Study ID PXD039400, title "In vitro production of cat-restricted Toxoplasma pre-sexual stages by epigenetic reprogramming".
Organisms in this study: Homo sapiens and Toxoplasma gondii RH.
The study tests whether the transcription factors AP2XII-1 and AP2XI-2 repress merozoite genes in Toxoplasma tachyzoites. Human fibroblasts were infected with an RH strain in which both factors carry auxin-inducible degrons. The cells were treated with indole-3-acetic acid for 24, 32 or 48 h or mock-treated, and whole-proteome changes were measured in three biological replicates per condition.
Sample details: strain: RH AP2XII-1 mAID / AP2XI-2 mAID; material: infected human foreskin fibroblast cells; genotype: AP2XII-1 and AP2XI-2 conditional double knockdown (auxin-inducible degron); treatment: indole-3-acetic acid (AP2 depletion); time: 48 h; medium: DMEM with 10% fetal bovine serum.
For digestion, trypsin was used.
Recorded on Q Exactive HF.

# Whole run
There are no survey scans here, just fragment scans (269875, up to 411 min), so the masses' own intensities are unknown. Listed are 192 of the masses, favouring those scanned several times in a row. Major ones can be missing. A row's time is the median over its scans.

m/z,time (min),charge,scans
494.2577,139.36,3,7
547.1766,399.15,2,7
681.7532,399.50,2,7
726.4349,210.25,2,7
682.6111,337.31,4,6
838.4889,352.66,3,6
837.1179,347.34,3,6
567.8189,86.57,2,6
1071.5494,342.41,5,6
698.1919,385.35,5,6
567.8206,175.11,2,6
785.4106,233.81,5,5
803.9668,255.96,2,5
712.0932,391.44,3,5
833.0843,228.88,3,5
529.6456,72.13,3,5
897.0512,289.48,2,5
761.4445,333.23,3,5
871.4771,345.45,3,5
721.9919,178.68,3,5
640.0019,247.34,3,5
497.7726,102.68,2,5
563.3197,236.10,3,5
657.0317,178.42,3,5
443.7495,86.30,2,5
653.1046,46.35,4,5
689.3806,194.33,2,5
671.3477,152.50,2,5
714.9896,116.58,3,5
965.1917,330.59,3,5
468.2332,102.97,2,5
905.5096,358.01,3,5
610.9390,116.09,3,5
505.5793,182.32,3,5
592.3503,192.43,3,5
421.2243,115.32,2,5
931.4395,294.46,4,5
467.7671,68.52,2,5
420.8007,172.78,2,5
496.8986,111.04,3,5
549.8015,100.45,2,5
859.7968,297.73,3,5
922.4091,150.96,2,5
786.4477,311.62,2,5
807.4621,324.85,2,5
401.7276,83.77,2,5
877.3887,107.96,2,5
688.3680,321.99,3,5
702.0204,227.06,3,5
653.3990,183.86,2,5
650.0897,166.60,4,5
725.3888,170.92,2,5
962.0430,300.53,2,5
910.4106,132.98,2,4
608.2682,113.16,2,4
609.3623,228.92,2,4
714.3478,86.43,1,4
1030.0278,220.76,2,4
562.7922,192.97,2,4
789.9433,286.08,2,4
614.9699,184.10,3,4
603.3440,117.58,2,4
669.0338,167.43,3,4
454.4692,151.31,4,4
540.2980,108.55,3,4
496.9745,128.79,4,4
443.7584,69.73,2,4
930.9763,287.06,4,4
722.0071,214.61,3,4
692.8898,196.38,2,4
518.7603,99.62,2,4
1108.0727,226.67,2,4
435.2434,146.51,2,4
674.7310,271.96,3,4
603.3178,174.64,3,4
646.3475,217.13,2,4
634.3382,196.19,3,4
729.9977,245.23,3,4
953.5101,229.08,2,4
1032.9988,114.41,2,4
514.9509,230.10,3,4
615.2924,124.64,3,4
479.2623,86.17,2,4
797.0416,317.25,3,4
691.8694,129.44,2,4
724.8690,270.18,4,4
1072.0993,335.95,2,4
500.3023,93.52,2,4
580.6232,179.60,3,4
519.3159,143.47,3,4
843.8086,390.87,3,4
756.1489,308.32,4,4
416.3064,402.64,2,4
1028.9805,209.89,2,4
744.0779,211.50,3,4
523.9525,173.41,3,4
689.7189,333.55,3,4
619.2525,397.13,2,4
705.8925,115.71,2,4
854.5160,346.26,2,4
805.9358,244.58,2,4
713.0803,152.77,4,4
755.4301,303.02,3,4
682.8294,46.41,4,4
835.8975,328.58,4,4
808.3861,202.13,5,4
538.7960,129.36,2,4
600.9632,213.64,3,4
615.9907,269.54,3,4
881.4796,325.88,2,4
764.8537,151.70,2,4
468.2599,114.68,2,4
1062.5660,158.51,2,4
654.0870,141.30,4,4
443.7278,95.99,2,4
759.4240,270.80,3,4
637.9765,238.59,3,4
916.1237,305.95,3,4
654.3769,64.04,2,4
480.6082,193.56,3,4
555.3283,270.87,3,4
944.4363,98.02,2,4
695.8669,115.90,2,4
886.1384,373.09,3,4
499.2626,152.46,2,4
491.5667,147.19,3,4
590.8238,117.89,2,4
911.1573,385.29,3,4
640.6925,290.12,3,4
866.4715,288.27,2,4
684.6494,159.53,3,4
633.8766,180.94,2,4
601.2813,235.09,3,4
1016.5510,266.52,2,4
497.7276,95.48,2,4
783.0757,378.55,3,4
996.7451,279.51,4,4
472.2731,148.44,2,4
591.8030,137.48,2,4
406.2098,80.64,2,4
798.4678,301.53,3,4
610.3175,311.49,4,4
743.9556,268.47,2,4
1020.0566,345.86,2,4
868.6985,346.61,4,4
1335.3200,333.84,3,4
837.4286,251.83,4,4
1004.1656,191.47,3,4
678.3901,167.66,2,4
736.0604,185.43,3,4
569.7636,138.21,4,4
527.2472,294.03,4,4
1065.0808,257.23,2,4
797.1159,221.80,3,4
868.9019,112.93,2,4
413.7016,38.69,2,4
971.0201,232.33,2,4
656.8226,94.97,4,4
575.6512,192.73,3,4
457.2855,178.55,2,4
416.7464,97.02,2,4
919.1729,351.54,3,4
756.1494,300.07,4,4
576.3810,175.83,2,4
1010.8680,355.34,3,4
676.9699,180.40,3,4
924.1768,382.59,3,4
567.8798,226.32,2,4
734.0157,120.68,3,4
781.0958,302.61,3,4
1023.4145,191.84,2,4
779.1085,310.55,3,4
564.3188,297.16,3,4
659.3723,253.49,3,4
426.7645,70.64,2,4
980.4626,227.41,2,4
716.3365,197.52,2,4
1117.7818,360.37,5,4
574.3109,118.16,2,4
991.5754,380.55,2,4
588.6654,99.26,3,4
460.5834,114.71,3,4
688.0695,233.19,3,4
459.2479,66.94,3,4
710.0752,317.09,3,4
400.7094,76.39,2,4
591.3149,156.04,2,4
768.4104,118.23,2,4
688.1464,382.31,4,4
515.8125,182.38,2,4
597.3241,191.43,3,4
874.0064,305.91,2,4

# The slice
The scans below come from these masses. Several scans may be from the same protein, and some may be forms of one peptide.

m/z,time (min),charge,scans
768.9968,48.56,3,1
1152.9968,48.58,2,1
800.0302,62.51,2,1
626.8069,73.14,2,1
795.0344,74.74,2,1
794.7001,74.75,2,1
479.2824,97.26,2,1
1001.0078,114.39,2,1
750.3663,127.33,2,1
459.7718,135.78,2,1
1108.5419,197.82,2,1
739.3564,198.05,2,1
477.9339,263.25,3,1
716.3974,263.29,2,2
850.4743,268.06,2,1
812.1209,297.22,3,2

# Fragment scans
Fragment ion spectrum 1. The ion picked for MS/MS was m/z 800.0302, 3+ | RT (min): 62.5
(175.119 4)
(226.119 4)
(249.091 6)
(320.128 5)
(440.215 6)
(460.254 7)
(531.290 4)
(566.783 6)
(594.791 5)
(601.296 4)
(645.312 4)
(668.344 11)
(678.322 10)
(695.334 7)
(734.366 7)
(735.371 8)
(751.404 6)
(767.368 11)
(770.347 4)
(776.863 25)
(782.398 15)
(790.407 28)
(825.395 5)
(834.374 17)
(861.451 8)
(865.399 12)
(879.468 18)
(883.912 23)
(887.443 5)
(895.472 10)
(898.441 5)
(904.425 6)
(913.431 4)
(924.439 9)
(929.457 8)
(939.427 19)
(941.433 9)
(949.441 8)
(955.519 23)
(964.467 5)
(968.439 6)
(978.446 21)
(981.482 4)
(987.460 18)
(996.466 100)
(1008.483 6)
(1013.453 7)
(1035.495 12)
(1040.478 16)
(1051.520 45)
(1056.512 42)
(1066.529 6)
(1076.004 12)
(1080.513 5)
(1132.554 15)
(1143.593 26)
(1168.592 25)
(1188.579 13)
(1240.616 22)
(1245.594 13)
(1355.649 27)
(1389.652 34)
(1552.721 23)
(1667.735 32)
Best hit: TM[Oxidation]ASPQVDYGSGHGDQATSGFIR [high, 99%]
From: tRNA (guanine(26)-N(2))-dimethyltransferase (BN1205_108990, V5BDB0, Toxoplasma gondii)
Peaks accounted for:
175.119	y1
226.119	int. PQ
249.091	b2
320.128	b3
440.215	b5-CH4SO
594.791	y11 2+
695.334	y14 2+
751.404	y7
776.863	y15 2+
834.374	y16 2+
861.451	y8-H2O
879.468	y8
883.912	y17 2+
939.427	y18-NH3 2+
987.460	y19-H2O 2+
996.466	y19 2+
1051.520	y10
1188.579	y11
1245.594	y12
1389.652	y14
1552.721	y15
1667.735	y16

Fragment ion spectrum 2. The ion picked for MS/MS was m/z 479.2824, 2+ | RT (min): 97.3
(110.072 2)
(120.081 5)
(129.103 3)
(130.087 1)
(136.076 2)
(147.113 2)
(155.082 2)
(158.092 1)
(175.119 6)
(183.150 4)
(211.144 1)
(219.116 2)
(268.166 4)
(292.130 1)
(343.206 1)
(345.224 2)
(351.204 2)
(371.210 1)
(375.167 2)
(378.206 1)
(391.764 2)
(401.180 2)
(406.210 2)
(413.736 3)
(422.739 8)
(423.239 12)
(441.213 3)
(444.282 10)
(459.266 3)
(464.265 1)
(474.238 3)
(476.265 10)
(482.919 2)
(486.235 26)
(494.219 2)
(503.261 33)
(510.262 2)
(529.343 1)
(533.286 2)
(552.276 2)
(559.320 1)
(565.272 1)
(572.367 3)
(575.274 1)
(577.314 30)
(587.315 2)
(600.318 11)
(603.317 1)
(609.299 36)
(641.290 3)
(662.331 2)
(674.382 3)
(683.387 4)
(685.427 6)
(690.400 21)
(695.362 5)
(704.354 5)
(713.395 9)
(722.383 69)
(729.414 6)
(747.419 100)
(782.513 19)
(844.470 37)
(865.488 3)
Best hit: LPGLTMVAR [high, 99%]
From: tRNA (guanine(26)-N(2))-dimethyltransferase (BN1205_108990, V5BDB0, Toxoplasma gondii)
Peaks accounted for:
155.082	int. PG
158.092	y1-NH3
175.119	y1
183.150	a2
211.144	b2
268.166	b3
345.224	y3
413.736	y8-H2O 2+
422.739	y8 2+
476.265	y4
577.314	y5
690.400	y6
729.414	y7-H2O
747.419	y7
844.470	y8

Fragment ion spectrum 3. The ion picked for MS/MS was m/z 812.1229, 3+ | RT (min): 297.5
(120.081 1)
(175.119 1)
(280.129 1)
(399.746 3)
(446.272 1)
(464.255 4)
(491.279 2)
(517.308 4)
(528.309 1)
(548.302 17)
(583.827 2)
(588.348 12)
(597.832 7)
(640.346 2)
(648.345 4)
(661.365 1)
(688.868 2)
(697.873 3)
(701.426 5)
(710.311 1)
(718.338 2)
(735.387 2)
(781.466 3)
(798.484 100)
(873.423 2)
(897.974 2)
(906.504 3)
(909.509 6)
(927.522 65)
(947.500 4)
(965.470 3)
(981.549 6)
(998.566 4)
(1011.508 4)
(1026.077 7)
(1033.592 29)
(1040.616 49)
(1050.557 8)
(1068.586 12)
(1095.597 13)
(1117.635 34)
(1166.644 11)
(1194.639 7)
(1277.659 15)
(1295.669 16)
Best hit: EAPAPLRFEGLNVLEPLAATGLR [high, 99%]
From: tRNA (guanine(26)-N(2))-dimethyltransferase (BN1205_108990, V5BDB0, Toxoplasma gondii)
Peaks accounted for:
120.081	Imm-F
175.119	y1
280.129	b3-H2O
399.746	y8 2+
446.272	y4
517.308	y5
588.348	y6
648.345	b12 2+
688.868	b13-H2O 2+
697.873	b13 2+
701.426	y7
781.466	y8-NH3
798.484	y8
909.509	y9-H2O
927.522	y9
1033.592	y19 2+
1040.616	y10
1117.635	y21 2+
1277.659	b12-H2O
1295.669	b12

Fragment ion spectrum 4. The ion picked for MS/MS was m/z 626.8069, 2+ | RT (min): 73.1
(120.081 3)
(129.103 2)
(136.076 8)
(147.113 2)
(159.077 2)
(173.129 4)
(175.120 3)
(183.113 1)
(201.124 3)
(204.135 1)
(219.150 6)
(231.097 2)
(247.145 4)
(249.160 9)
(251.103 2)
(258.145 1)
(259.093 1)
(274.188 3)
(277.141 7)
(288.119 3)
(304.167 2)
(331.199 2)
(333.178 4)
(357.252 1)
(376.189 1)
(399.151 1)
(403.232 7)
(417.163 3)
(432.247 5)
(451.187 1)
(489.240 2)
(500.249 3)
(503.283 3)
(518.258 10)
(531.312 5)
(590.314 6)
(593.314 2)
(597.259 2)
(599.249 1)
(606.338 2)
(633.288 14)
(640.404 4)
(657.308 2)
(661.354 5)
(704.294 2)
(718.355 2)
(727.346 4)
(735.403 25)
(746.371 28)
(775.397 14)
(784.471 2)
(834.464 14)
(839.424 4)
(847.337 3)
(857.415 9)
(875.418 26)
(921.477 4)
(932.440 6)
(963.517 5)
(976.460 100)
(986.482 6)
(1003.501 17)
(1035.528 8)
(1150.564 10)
Best hit: YLTELDDEVR [high, 99%]
From: tRNA (guanine(26)-N(2))-dimethyltransferase (BN1205_108990, V5BDB0, Toxoplasma gondii)
Peaks accounted for:
136.076	Imm-Y
175.120	y1
231.097	int. TE
249.160	a2
274.188	y2
403.232	y3
489.240	b4-H2O
500.249	y4-H2O
518.258	y4
633.288	y5
746.371	y6
875.418	y7
976.460	y8

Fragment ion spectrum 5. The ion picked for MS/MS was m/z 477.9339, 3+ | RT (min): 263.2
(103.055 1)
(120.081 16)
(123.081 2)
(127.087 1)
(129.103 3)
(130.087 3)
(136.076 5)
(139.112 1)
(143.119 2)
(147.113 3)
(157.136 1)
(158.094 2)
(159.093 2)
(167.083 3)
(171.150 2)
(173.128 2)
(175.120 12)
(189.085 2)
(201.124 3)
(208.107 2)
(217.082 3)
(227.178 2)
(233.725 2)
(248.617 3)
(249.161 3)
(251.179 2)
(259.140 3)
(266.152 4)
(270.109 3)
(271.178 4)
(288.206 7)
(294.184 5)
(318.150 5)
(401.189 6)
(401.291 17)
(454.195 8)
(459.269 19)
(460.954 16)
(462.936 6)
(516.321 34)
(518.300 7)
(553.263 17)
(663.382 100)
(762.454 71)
Best hit: TDAPSVVVFDILR [high, 99%]
From: tRNA (guanine(26)-N(2))-dimethyltransferase (BN1205_108990, V5BDB0, Toxoplasma gondii)
Peaks accounted for:
120.081	Imm-F
158.094	y1-NH3
175.120	y1
189.085	a2
217.082	b2
227.178	int. IL
270.109	b3-H2O
271.178	y2-NH3
288.206	y2
401.291	y3
454.195	b5-H2O
516.321	y4
553.263	b6-H2O
663.382	y5
762.454	y6

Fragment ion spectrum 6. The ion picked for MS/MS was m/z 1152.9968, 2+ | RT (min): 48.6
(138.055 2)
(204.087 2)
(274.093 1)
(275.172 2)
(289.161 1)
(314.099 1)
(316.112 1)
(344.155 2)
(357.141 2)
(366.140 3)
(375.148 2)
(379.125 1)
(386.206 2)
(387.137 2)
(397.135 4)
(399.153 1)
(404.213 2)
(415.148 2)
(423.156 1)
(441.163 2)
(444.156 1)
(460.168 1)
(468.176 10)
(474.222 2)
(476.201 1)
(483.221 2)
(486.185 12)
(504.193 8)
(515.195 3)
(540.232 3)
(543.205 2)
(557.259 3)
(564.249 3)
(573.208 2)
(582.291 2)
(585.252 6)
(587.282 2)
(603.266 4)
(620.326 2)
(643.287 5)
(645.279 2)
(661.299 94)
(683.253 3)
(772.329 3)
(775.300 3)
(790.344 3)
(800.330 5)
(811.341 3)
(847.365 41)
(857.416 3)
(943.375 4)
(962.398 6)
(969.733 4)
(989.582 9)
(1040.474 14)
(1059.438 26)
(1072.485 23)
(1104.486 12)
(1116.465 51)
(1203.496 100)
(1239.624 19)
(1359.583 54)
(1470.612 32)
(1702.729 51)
Best hit: EDSTAVSQQGVSGPDGEPC[Carbamidomethyl]EGAK [high, 99%]
From: tRNA (guanine(26)-N(2))-dimethyltransferase (BN1205_108990, V5BDB0, Toxoplasma gondii)
Peaks accounted for:
275.172	y3
314.099	b3-H2O
344.155	int. SQQ
357.141	int. SGPD
386.206	y4-H2O
387.137	int. EPC[Carbamidomethyl]
399.153	int. PDGE
404.213	y4
415.148	b4-H2O
444.156	int. GEPC[Carbamidomethyl]
476.201	a5
486.185	b5-H2O
504.193	b5
515.195	int. PC[Carbamidomethyl]EGA
564.249	y5
585.252	b6-H2O
603.266	b6
643.287	y6-H2O
661.299	y6
772.329	y7-H2O
790.344	y7
800.330	b8-H2O
847.365	y8
962.398	y9
1059.438	y10
1116.465	y11
1203.496	y12
1359.583	y14
1470.612	y15-NH3
1702.729	y17

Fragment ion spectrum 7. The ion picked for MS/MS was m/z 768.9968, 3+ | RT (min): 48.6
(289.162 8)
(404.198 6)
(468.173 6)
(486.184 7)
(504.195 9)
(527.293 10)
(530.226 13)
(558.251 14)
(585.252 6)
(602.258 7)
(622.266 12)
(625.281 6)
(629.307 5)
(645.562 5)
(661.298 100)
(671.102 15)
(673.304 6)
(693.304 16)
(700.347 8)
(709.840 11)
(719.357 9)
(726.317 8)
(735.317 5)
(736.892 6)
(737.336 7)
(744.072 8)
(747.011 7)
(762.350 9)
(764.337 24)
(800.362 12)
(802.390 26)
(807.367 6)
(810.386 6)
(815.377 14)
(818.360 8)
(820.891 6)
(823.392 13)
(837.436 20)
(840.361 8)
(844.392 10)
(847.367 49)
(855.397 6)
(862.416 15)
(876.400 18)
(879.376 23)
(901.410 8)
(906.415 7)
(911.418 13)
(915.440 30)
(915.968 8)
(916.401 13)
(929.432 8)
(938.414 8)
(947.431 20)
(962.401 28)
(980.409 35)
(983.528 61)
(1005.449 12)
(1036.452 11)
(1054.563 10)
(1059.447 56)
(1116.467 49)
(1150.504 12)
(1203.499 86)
The same neutral mass as scan 6, in a different charge state and at about the same time. Shared peaks include that scan's b5, y6, y8, y9, y10, y11 and y12.
Best hit: EDSTAVSQQGVSGPDGEPC[Carbamidomethyl]EGAK [fairly high, 90%]
From: tRNA (guanine(26)-N(2))-dimethyltransferase (BN1205_108990, V5BDB0, Toxoplasma gondii)
Peaks accounted for:
486.184	b5-H2O
504.195	b5
530.226	y10 2+
585.252	b6-H2O
602.258	y12 2+
661.298	y6
735.317	y15-H2O 2+
818.360	b8
847.367	y8
901.410	y18 2+
962.401	y9
1059.447	y10
1116.467	y11
1203.499	y12

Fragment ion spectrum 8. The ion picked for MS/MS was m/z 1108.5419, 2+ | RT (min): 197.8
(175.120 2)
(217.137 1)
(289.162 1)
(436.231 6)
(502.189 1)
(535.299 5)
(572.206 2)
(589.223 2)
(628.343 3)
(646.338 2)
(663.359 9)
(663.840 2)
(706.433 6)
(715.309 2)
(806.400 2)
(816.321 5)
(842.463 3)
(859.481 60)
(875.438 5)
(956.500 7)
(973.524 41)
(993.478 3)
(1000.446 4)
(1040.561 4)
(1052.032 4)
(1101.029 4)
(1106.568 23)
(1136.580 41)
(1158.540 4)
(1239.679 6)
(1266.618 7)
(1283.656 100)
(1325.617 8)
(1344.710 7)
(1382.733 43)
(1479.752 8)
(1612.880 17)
Best hit: IMSSGNNEVFYNPVQVFNR isolated at M+1 [high, 98%]
From: tRNA (guanine(26)-N(2))-dimethyltransferase (BN1205_108990, V5BDB0, Toxoplasma gondii)
Peaks accounted for:
175.120	y1
217.137	a2
289.162	y2
436.231	y3
535.299	y4
646.338	y5-NH3
663.359	y5
816.321	b8-NH3
859.481	y7
956.500	y8-NH3
973.524	y8
1136.580	y9
1266.618	y10-NH3
1283.656	y10
1382.733	y11

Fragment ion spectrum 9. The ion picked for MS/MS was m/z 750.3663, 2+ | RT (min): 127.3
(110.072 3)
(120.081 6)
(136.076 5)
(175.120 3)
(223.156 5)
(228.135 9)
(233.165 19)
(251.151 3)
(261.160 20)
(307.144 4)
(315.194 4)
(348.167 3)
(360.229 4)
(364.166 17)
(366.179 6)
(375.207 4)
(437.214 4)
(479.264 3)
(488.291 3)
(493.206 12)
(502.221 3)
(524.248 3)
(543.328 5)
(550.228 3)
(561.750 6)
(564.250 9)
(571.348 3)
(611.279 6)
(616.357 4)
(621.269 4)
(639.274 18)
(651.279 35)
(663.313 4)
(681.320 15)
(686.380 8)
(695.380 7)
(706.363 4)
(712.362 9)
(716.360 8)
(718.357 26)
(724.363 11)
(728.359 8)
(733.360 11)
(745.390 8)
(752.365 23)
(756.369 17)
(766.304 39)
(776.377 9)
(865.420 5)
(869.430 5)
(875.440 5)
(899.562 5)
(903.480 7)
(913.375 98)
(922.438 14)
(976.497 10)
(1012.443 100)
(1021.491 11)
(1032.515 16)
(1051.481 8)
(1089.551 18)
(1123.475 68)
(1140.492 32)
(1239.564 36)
Best hit: IFVQVFDSAEGC[Carbamidomethyl]K [high, 99%]
From: tRNA (guanine(26)-N(2))-dimethyltransferase (BN1205_108990, V5BDB0, Toxoplasma gondii)
Peaks accounted for:
120.081	Imm-F
228.135	int. VQ
233.165	a2
261.160	b2
307.144	y2
360.229	b3
364.166	y3
488.291	b4
493.206	y4
561.750	y10-H2O 2+
564.250	y5
611.279	y11-H2O 2+
651.279	y6
766.304	y7
913.375	y8
1012.443	y9
1123.475	y10-NH3
1140.492	y10
1239.564	y11

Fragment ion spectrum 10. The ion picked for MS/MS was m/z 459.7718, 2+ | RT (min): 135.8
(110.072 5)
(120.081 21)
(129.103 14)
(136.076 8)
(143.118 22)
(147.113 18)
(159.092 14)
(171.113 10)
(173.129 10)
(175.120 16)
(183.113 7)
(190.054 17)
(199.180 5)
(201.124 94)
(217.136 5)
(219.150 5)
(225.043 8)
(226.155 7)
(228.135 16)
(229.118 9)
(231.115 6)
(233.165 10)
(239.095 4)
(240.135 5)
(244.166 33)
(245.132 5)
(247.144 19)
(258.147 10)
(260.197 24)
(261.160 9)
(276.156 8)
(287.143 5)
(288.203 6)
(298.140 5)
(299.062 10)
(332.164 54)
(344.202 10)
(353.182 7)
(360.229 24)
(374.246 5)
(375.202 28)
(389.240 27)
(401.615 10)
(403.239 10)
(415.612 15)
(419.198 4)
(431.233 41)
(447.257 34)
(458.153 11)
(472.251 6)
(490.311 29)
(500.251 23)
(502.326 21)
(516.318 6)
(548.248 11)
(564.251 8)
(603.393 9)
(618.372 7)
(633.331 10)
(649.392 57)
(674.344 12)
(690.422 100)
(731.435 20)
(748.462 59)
Best hit: DLSIMVIK [fairly high, 85%]
From: tRNA (guanine(26)-N(2))-dimethyltransferase (BN1205_108990, V5BDB0, Toxoplasma gondii)
Peaks accounted for:
129.103	y1-H2O
147.113	y1
201.124	a2
229.118	b2
260.197	y2
298.140	b3-H2O
332.164	int. SIM
344.202	int. IMV
431.233	int. SIMV
490.311	y4
603.393	y5
690.422	y6
Another precursor seems to contribute: AVVFLLEK/2 at m/z 459.79, with b2 171.113, y2 276.156, y3 389.240, y4 502.326, y5 649.392, y6 748.462

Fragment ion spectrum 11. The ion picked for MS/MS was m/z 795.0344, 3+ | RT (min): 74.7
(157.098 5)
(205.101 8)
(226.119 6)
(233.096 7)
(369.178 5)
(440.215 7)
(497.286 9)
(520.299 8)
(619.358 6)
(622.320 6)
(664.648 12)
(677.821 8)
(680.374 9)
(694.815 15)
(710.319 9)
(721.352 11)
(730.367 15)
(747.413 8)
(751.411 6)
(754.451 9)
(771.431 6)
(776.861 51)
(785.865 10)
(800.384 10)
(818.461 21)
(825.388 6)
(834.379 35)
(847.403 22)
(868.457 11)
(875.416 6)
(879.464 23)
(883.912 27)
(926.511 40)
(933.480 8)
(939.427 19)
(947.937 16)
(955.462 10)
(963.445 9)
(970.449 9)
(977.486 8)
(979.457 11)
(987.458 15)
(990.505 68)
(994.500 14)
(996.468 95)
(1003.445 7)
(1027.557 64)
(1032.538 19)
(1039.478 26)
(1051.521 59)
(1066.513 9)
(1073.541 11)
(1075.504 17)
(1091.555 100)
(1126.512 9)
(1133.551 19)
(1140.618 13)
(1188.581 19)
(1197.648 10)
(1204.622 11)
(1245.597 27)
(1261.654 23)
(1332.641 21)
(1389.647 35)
Best hit: TMASPQVDYGSGHGDQATSGFIR isolated at M+1 [high, 99%]
From: tRNA (guanine(26)-N(2))-dimethyltransferase (BN1205_108990, V5BDB0, Toxoplasma gondii)
Peaks accounted for:
205.101	a2
226.119	int. PQ
233.096	b2
440.215	int. PQVD
680.374	y6
751.411	y7
776.861	y15 2+
834.379	y16 2+
879.464	y8
883.912	y17 2+
939.427	y18-NH3 2+
947.937	y18 2+
987.458	y19-H2O 2+
994.500	y9
996.468	y19 2+
1051.521	y10
1075.504	y21 2+
1188.581	y11
1245.597	y12
1332.641	y13
1389.647	y14

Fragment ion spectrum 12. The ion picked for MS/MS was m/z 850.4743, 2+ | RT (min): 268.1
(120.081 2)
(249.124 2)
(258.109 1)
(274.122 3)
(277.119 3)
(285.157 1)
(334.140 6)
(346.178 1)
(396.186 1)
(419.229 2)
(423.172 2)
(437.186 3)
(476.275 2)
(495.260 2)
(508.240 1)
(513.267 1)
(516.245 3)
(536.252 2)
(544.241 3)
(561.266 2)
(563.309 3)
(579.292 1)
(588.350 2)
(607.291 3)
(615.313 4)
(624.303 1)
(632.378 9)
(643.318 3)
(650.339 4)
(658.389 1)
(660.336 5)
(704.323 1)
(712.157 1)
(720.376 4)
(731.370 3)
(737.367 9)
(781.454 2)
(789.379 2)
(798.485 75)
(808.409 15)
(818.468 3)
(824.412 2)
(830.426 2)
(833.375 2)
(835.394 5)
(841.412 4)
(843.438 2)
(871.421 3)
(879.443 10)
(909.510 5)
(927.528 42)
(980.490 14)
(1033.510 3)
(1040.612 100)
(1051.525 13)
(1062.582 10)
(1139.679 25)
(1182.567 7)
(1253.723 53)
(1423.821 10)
Relative to scan 3, the neutral mass is about 734.41 Da lighter. Recurring here: scan 3's y6, y8, y9 and y10. Moved by the same mass: that scan's b12 to 561.266 (b5 here).
Best hit: FEGLNVLEPLAATGLR [high, 99%]
From: tRNA (guanine(26)-N(2))-dimethyltransferase (BN1205_108990, V5BDB0, Toxoplasma gondii)
Peaks accounted for:
120.081	Imm-F
249.124	a2
277.119	b2
285.157	int. GLN
334.140	b3
544.241	b5-NH3
561.266	b5
588.350	y6
660.336	b6
781.454	y8-NH3
798.485	y8
909.510	y9-H2O
927.528	y9
1040.612	y10
1139.679	y11
1253.723	y12
1423.821	y14
Another precursor seems to contribute: LC[Carbamidomethyl]YVALDFEQEMATAASSSSLEK/3 at m/z 850.73, with b2 274.122, b3 437.186, y4 476.275, b4 536.252, b5 607.291, y6 650.339, b6 720.376, y7 737.367, y8 808.409, y9 879.443, y10 980.490, y11 1051.525, y12 1182.567

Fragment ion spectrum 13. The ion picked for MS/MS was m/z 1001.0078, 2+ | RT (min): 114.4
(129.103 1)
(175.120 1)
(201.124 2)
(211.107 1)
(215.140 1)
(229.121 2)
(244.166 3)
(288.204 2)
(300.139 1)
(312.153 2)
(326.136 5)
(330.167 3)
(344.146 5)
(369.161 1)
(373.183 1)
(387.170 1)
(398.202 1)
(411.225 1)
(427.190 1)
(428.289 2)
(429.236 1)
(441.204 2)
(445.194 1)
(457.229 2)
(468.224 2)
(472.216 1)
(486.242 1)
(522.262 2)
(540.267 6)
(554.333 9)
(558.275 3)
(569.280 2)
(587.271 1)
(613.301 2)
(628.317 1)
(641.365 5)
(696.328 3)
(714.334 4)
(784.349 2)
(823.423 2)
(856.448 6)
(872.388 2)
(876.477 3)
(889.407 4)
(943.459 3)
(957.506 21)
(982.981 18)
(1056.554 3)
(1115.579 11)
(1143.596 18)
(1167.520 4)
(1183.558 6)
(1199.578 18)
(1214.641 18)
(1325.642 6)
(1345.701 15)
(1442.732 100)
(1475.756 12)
Best hit: EVDLTPMASVTSQSPNVPK isolated at M+1 [high, 99%]
From: tRNA (guanine(26)-N(2))-dimethyltransferase (BN1205_108990, V5BDB0, Toxoplasma gondii)
Peaks accounted for:
129.103	y1-H2O
201.124	a2
211.107	b2-H2O
215.140	int. LT
229.121	b2
244.166	y2
300.139	int. PMA
326.136	b3-H2O
330.167	int. DLT
344.146	b3
387.170	int. PMAS
398.202	int. SPNV
429.236	a4
457.229	b4
486.242	int. PMASV
540.267	b5-H2O
554.333	y5
558.275	b5
641.365	y6
856.448	y8
957.506	y9
1056.554	y10
1143.596	y11
1214.641	y12
1345.701	y13
1442.732	y14

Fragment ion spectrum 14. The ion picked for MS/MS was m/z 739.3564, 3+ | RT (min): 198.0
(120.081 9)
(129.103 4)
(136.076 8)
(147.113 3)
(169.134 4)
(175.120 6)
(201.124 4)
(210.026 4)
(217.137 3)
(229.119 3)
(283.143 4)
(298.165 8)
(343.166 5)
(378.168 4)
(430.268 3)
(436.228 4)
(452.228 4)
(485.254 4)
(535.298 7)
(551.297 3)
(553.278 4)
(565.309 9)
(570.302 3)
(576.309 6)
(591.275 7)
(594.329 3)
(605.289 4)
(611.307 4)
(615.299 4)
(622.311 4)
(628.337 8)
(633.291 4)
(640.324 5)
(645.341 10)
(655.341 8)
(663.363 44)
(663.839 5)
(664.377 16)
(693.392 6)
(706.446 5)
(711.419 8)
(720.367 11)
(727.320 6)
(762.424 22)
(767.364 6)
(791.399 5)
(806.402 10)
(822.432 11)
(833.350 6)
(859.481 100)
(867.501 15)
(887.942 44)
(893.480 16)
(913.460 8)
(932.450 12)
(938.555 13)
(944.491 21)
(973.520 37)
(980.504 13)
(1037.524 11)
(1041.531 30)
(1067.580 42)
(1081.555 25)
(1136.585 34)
Best hit: IMSSGNNEVFYNPVQVFNR isolated at M+1 [medium, 70%]; or IMSSGNN[Deamidated]EVFYNPVQVFNR [very low, 15%]; or IMSSGN[Deamidated]NEVFYNPVQVFNR [very low, 10%]
The extra dalton could be deamidation or an isotope peak.
From: tRNA (guanine(26)-N(2))-dimethyltransferase (BN1205_108990, V5BDB0, Toxoplasma gondii)
Peaks accounted for (best match):
120.081	Imm-F
136.076	Imm-Y
175.120	y1
217.137	a2
436.228	y3
535.298	y4
663.363	y5
762.424	y6
833.350	b8
859.481	y7
973.520	y8
1136.585	y9

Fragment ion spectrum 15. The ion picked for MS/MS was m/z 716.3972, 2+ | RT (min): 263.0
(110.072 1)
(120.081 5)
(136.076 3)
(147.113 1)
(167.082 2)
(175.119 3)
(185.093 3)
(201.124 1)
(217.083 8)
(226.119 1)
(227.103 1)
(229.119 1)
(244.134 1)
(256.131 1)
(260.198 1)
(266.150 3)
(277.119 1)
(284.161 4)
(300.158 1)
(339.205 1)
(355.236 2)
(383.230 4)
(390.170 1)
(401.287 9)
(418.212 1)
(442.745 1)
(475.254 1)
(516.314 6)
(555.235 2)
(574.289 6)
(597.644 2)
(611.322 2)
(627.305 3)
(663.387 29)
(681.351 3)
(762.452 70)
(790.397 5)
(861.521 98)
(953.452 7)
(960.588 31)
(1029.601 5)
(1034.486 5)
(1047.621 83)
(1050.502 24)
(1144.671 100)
Same neutral mass as scan 5, at another charge and at about the same time. Recurring here: scan 5's b2, y1, y3, y4, y5 and y6.
Best hit: TDAPSVVVFDILR [high, 99%]
From: tRNA (guanine(26)-N(2))-dimethyltransferase (BN1205_108990, V5BDB0, Toxoplasma gondii)
Peaks accounted for:
120.081	Imm-F
167.082	int. PS-H2O
175.119	y1
185.093	int. PS
201.124	int. DI-CO
217.083	b2
229.119	int. DI
256.131	int. APS
266.150	int. PSV-H2O
284.161	int. PSV
383.230	int. PSVV
401.287	y3
475.254	int. VFDI
516.314	y4
663.387	y5
762.452	y6
861.521	y7
960.588	y8
1029.601	y9-H2O
1047.621	y9
1144.671	y10

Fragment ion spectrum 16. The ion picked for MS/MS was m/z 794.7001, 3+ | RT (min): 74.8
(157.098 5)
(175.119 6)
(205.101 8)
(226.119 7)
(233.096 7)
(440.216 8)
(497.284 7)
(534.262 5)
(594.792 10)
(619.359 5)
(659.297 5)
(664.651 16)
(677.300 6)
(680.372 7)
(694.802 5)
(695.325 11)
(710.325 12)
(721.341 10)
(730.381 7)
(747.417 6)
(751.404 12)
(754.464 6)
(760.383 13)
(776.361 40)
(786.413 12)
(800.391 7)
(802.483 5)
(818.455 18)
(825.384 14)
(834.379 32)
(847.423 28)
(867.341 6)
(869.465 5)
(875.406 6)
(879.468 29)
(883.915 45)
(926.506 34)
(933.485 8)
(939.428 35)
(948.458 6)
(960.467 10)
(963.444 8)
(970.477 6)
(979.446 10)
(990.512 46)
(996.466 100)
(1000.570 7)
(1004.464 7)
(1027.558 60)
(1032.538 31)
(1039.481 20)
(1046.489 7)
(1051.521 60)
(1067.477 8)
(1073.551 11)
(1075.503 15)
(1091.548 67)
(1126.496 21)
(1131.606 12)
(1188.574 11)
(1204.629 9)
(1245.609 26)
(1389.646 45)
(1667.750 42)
Relative to scan 1, this peptide measures about 15.99 Da lighter. The peaks in common include scan 1's y11 2+, y12, y14, y14 2+, y16, y16 2+, y17 2+ and y19 2+. Shifted by that mass: that scan's b2 to 233.096.
Best hit: TMASPQVDYGSGHGDQATSGFIR [high, 99%]
From: tRNA (guanine(26)-N(2))-dimethyltransferase (BN1205_108990, V5BDB0, Toxoplasma gondii)
Peaks accounted for:
175.119	y1
205.101	a2
226.119	int. PQ
233.096	b2
440.216	int. PQVD
594.792	y11 2+
680.372	y6
694.802	b14 2+
695.325	y14 2+
751.404	y7
825.384	y16-H2O 2+
834.379	y16 2+
875.406	y17-NH3 2+
879.468	y8
883.915	y17 2+
939.428	y18-NH3 2+
996.466	y19 2+
1051.521	y10
1075.503	y21 2+
1188.574	y11
1245.609	y12
1389.646	y14
1667.750	y16

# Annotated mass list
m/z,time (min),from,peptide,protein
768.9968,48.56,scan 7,EDSTAVSQQGVSGPDGEPC[Carbamidomethyl]EGAK,tRNA (guanine(26)-N(2))-dimethyltransferase (V5BDB0)
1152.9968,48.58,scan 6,EDSTAVSQQGVSGPDGEPC[Carbamidomethyl]EGAK,tRNA (guanine(26)-N(2))-dimethyltransferase (V5BDB0)
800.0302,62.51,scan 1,TM[Oxidation]ASPQVDYGSGHGDQATSGFIR,tRNA (guanine(26)-N(2))-dimethyltransferase (V5BDB0)
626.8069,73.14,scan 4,YLTELDDEVR,tRNA (guanine(26)-N(2))-dimethyltransferase (V5BDB0)
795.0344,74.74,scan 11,TMASPQVDYGSGHGDQATSGFIR isolated at M+1,tRNA (guanine(26)-N(2))-dimethyltransferase (V5BDB0)
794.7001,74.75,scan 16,TMASPQVDYGSGHGDQATSGFIR,tRNA (guanine(26)-N(2))-dimethyltransferase (V5BDB0)
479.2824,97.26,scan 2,LPGLTMVAR,tRNA (guanine(26)-N(2))-dimethyltransferase (V5BDB0)
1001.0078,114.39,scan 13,EVDLTPMASVTSQSPNVPK isolated at M+1,tRNA (guanine(26)-N(2))-dimethyltransferase (V5BDB0)
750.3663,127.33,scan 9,IFVQVFDSAEGC[Carbamidomethyl]K,tRNA (guanine(26)-N(2))-dimethyltransferase (V5BDB0)
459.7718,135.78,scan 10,DLSIMVIK,tRNA (guanine(26)-N(2))-dimethyltransferase (V5BDB0)
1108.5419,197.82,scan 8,IMSSGNNEVFYNPVQVFNR isolated at M+1,tRNA (guanine(26)-N(2))-dimethyltransferase (V5BDB0)
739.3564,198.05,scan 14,IMSSGNNEVFYNPVQVFNR isolated at M+1 (uncertain),tRNA (guanine(26)-N(2))-dimethyltransferase (V5BDB0)
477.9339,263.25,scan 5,TDAPSVVVFDILR,tRNA (guanine(26)-N(2))-dimethyltransferase (V5BDB0)
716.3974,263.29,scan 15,TDAPSVVVFDILR,tRNA (guanine(26)-N(2))-dimethyltransferase (V5BDB0)
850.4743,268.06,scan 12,FEGLNVLEPLAATGLR,tRNA (guanine(26)-N(2))-dimethyltransferase (V5BDB0)
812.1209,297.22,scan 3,EAPAPLRFEGLNVLEPLAATGLR,tRNA (guanine(26)-N(2))-dimethyltransferase (V5BDB0)

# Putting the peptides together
- Scans 1, 2, 3, 4, 5, 6, 7, 8, 9, 10, 11, 12, 13, 14, 15 and 16: 11 peptides of tRNA (guanine(26)-N(2))-dimethyltransferase (BN1205_108990, V5BDB0, Toxoplasma gondii). These scans cover residues 13-35, 41-67, 94-116, 120-129, 242-264, 402-414, 526-534, 595-607 and 632-650 of its 697 residues.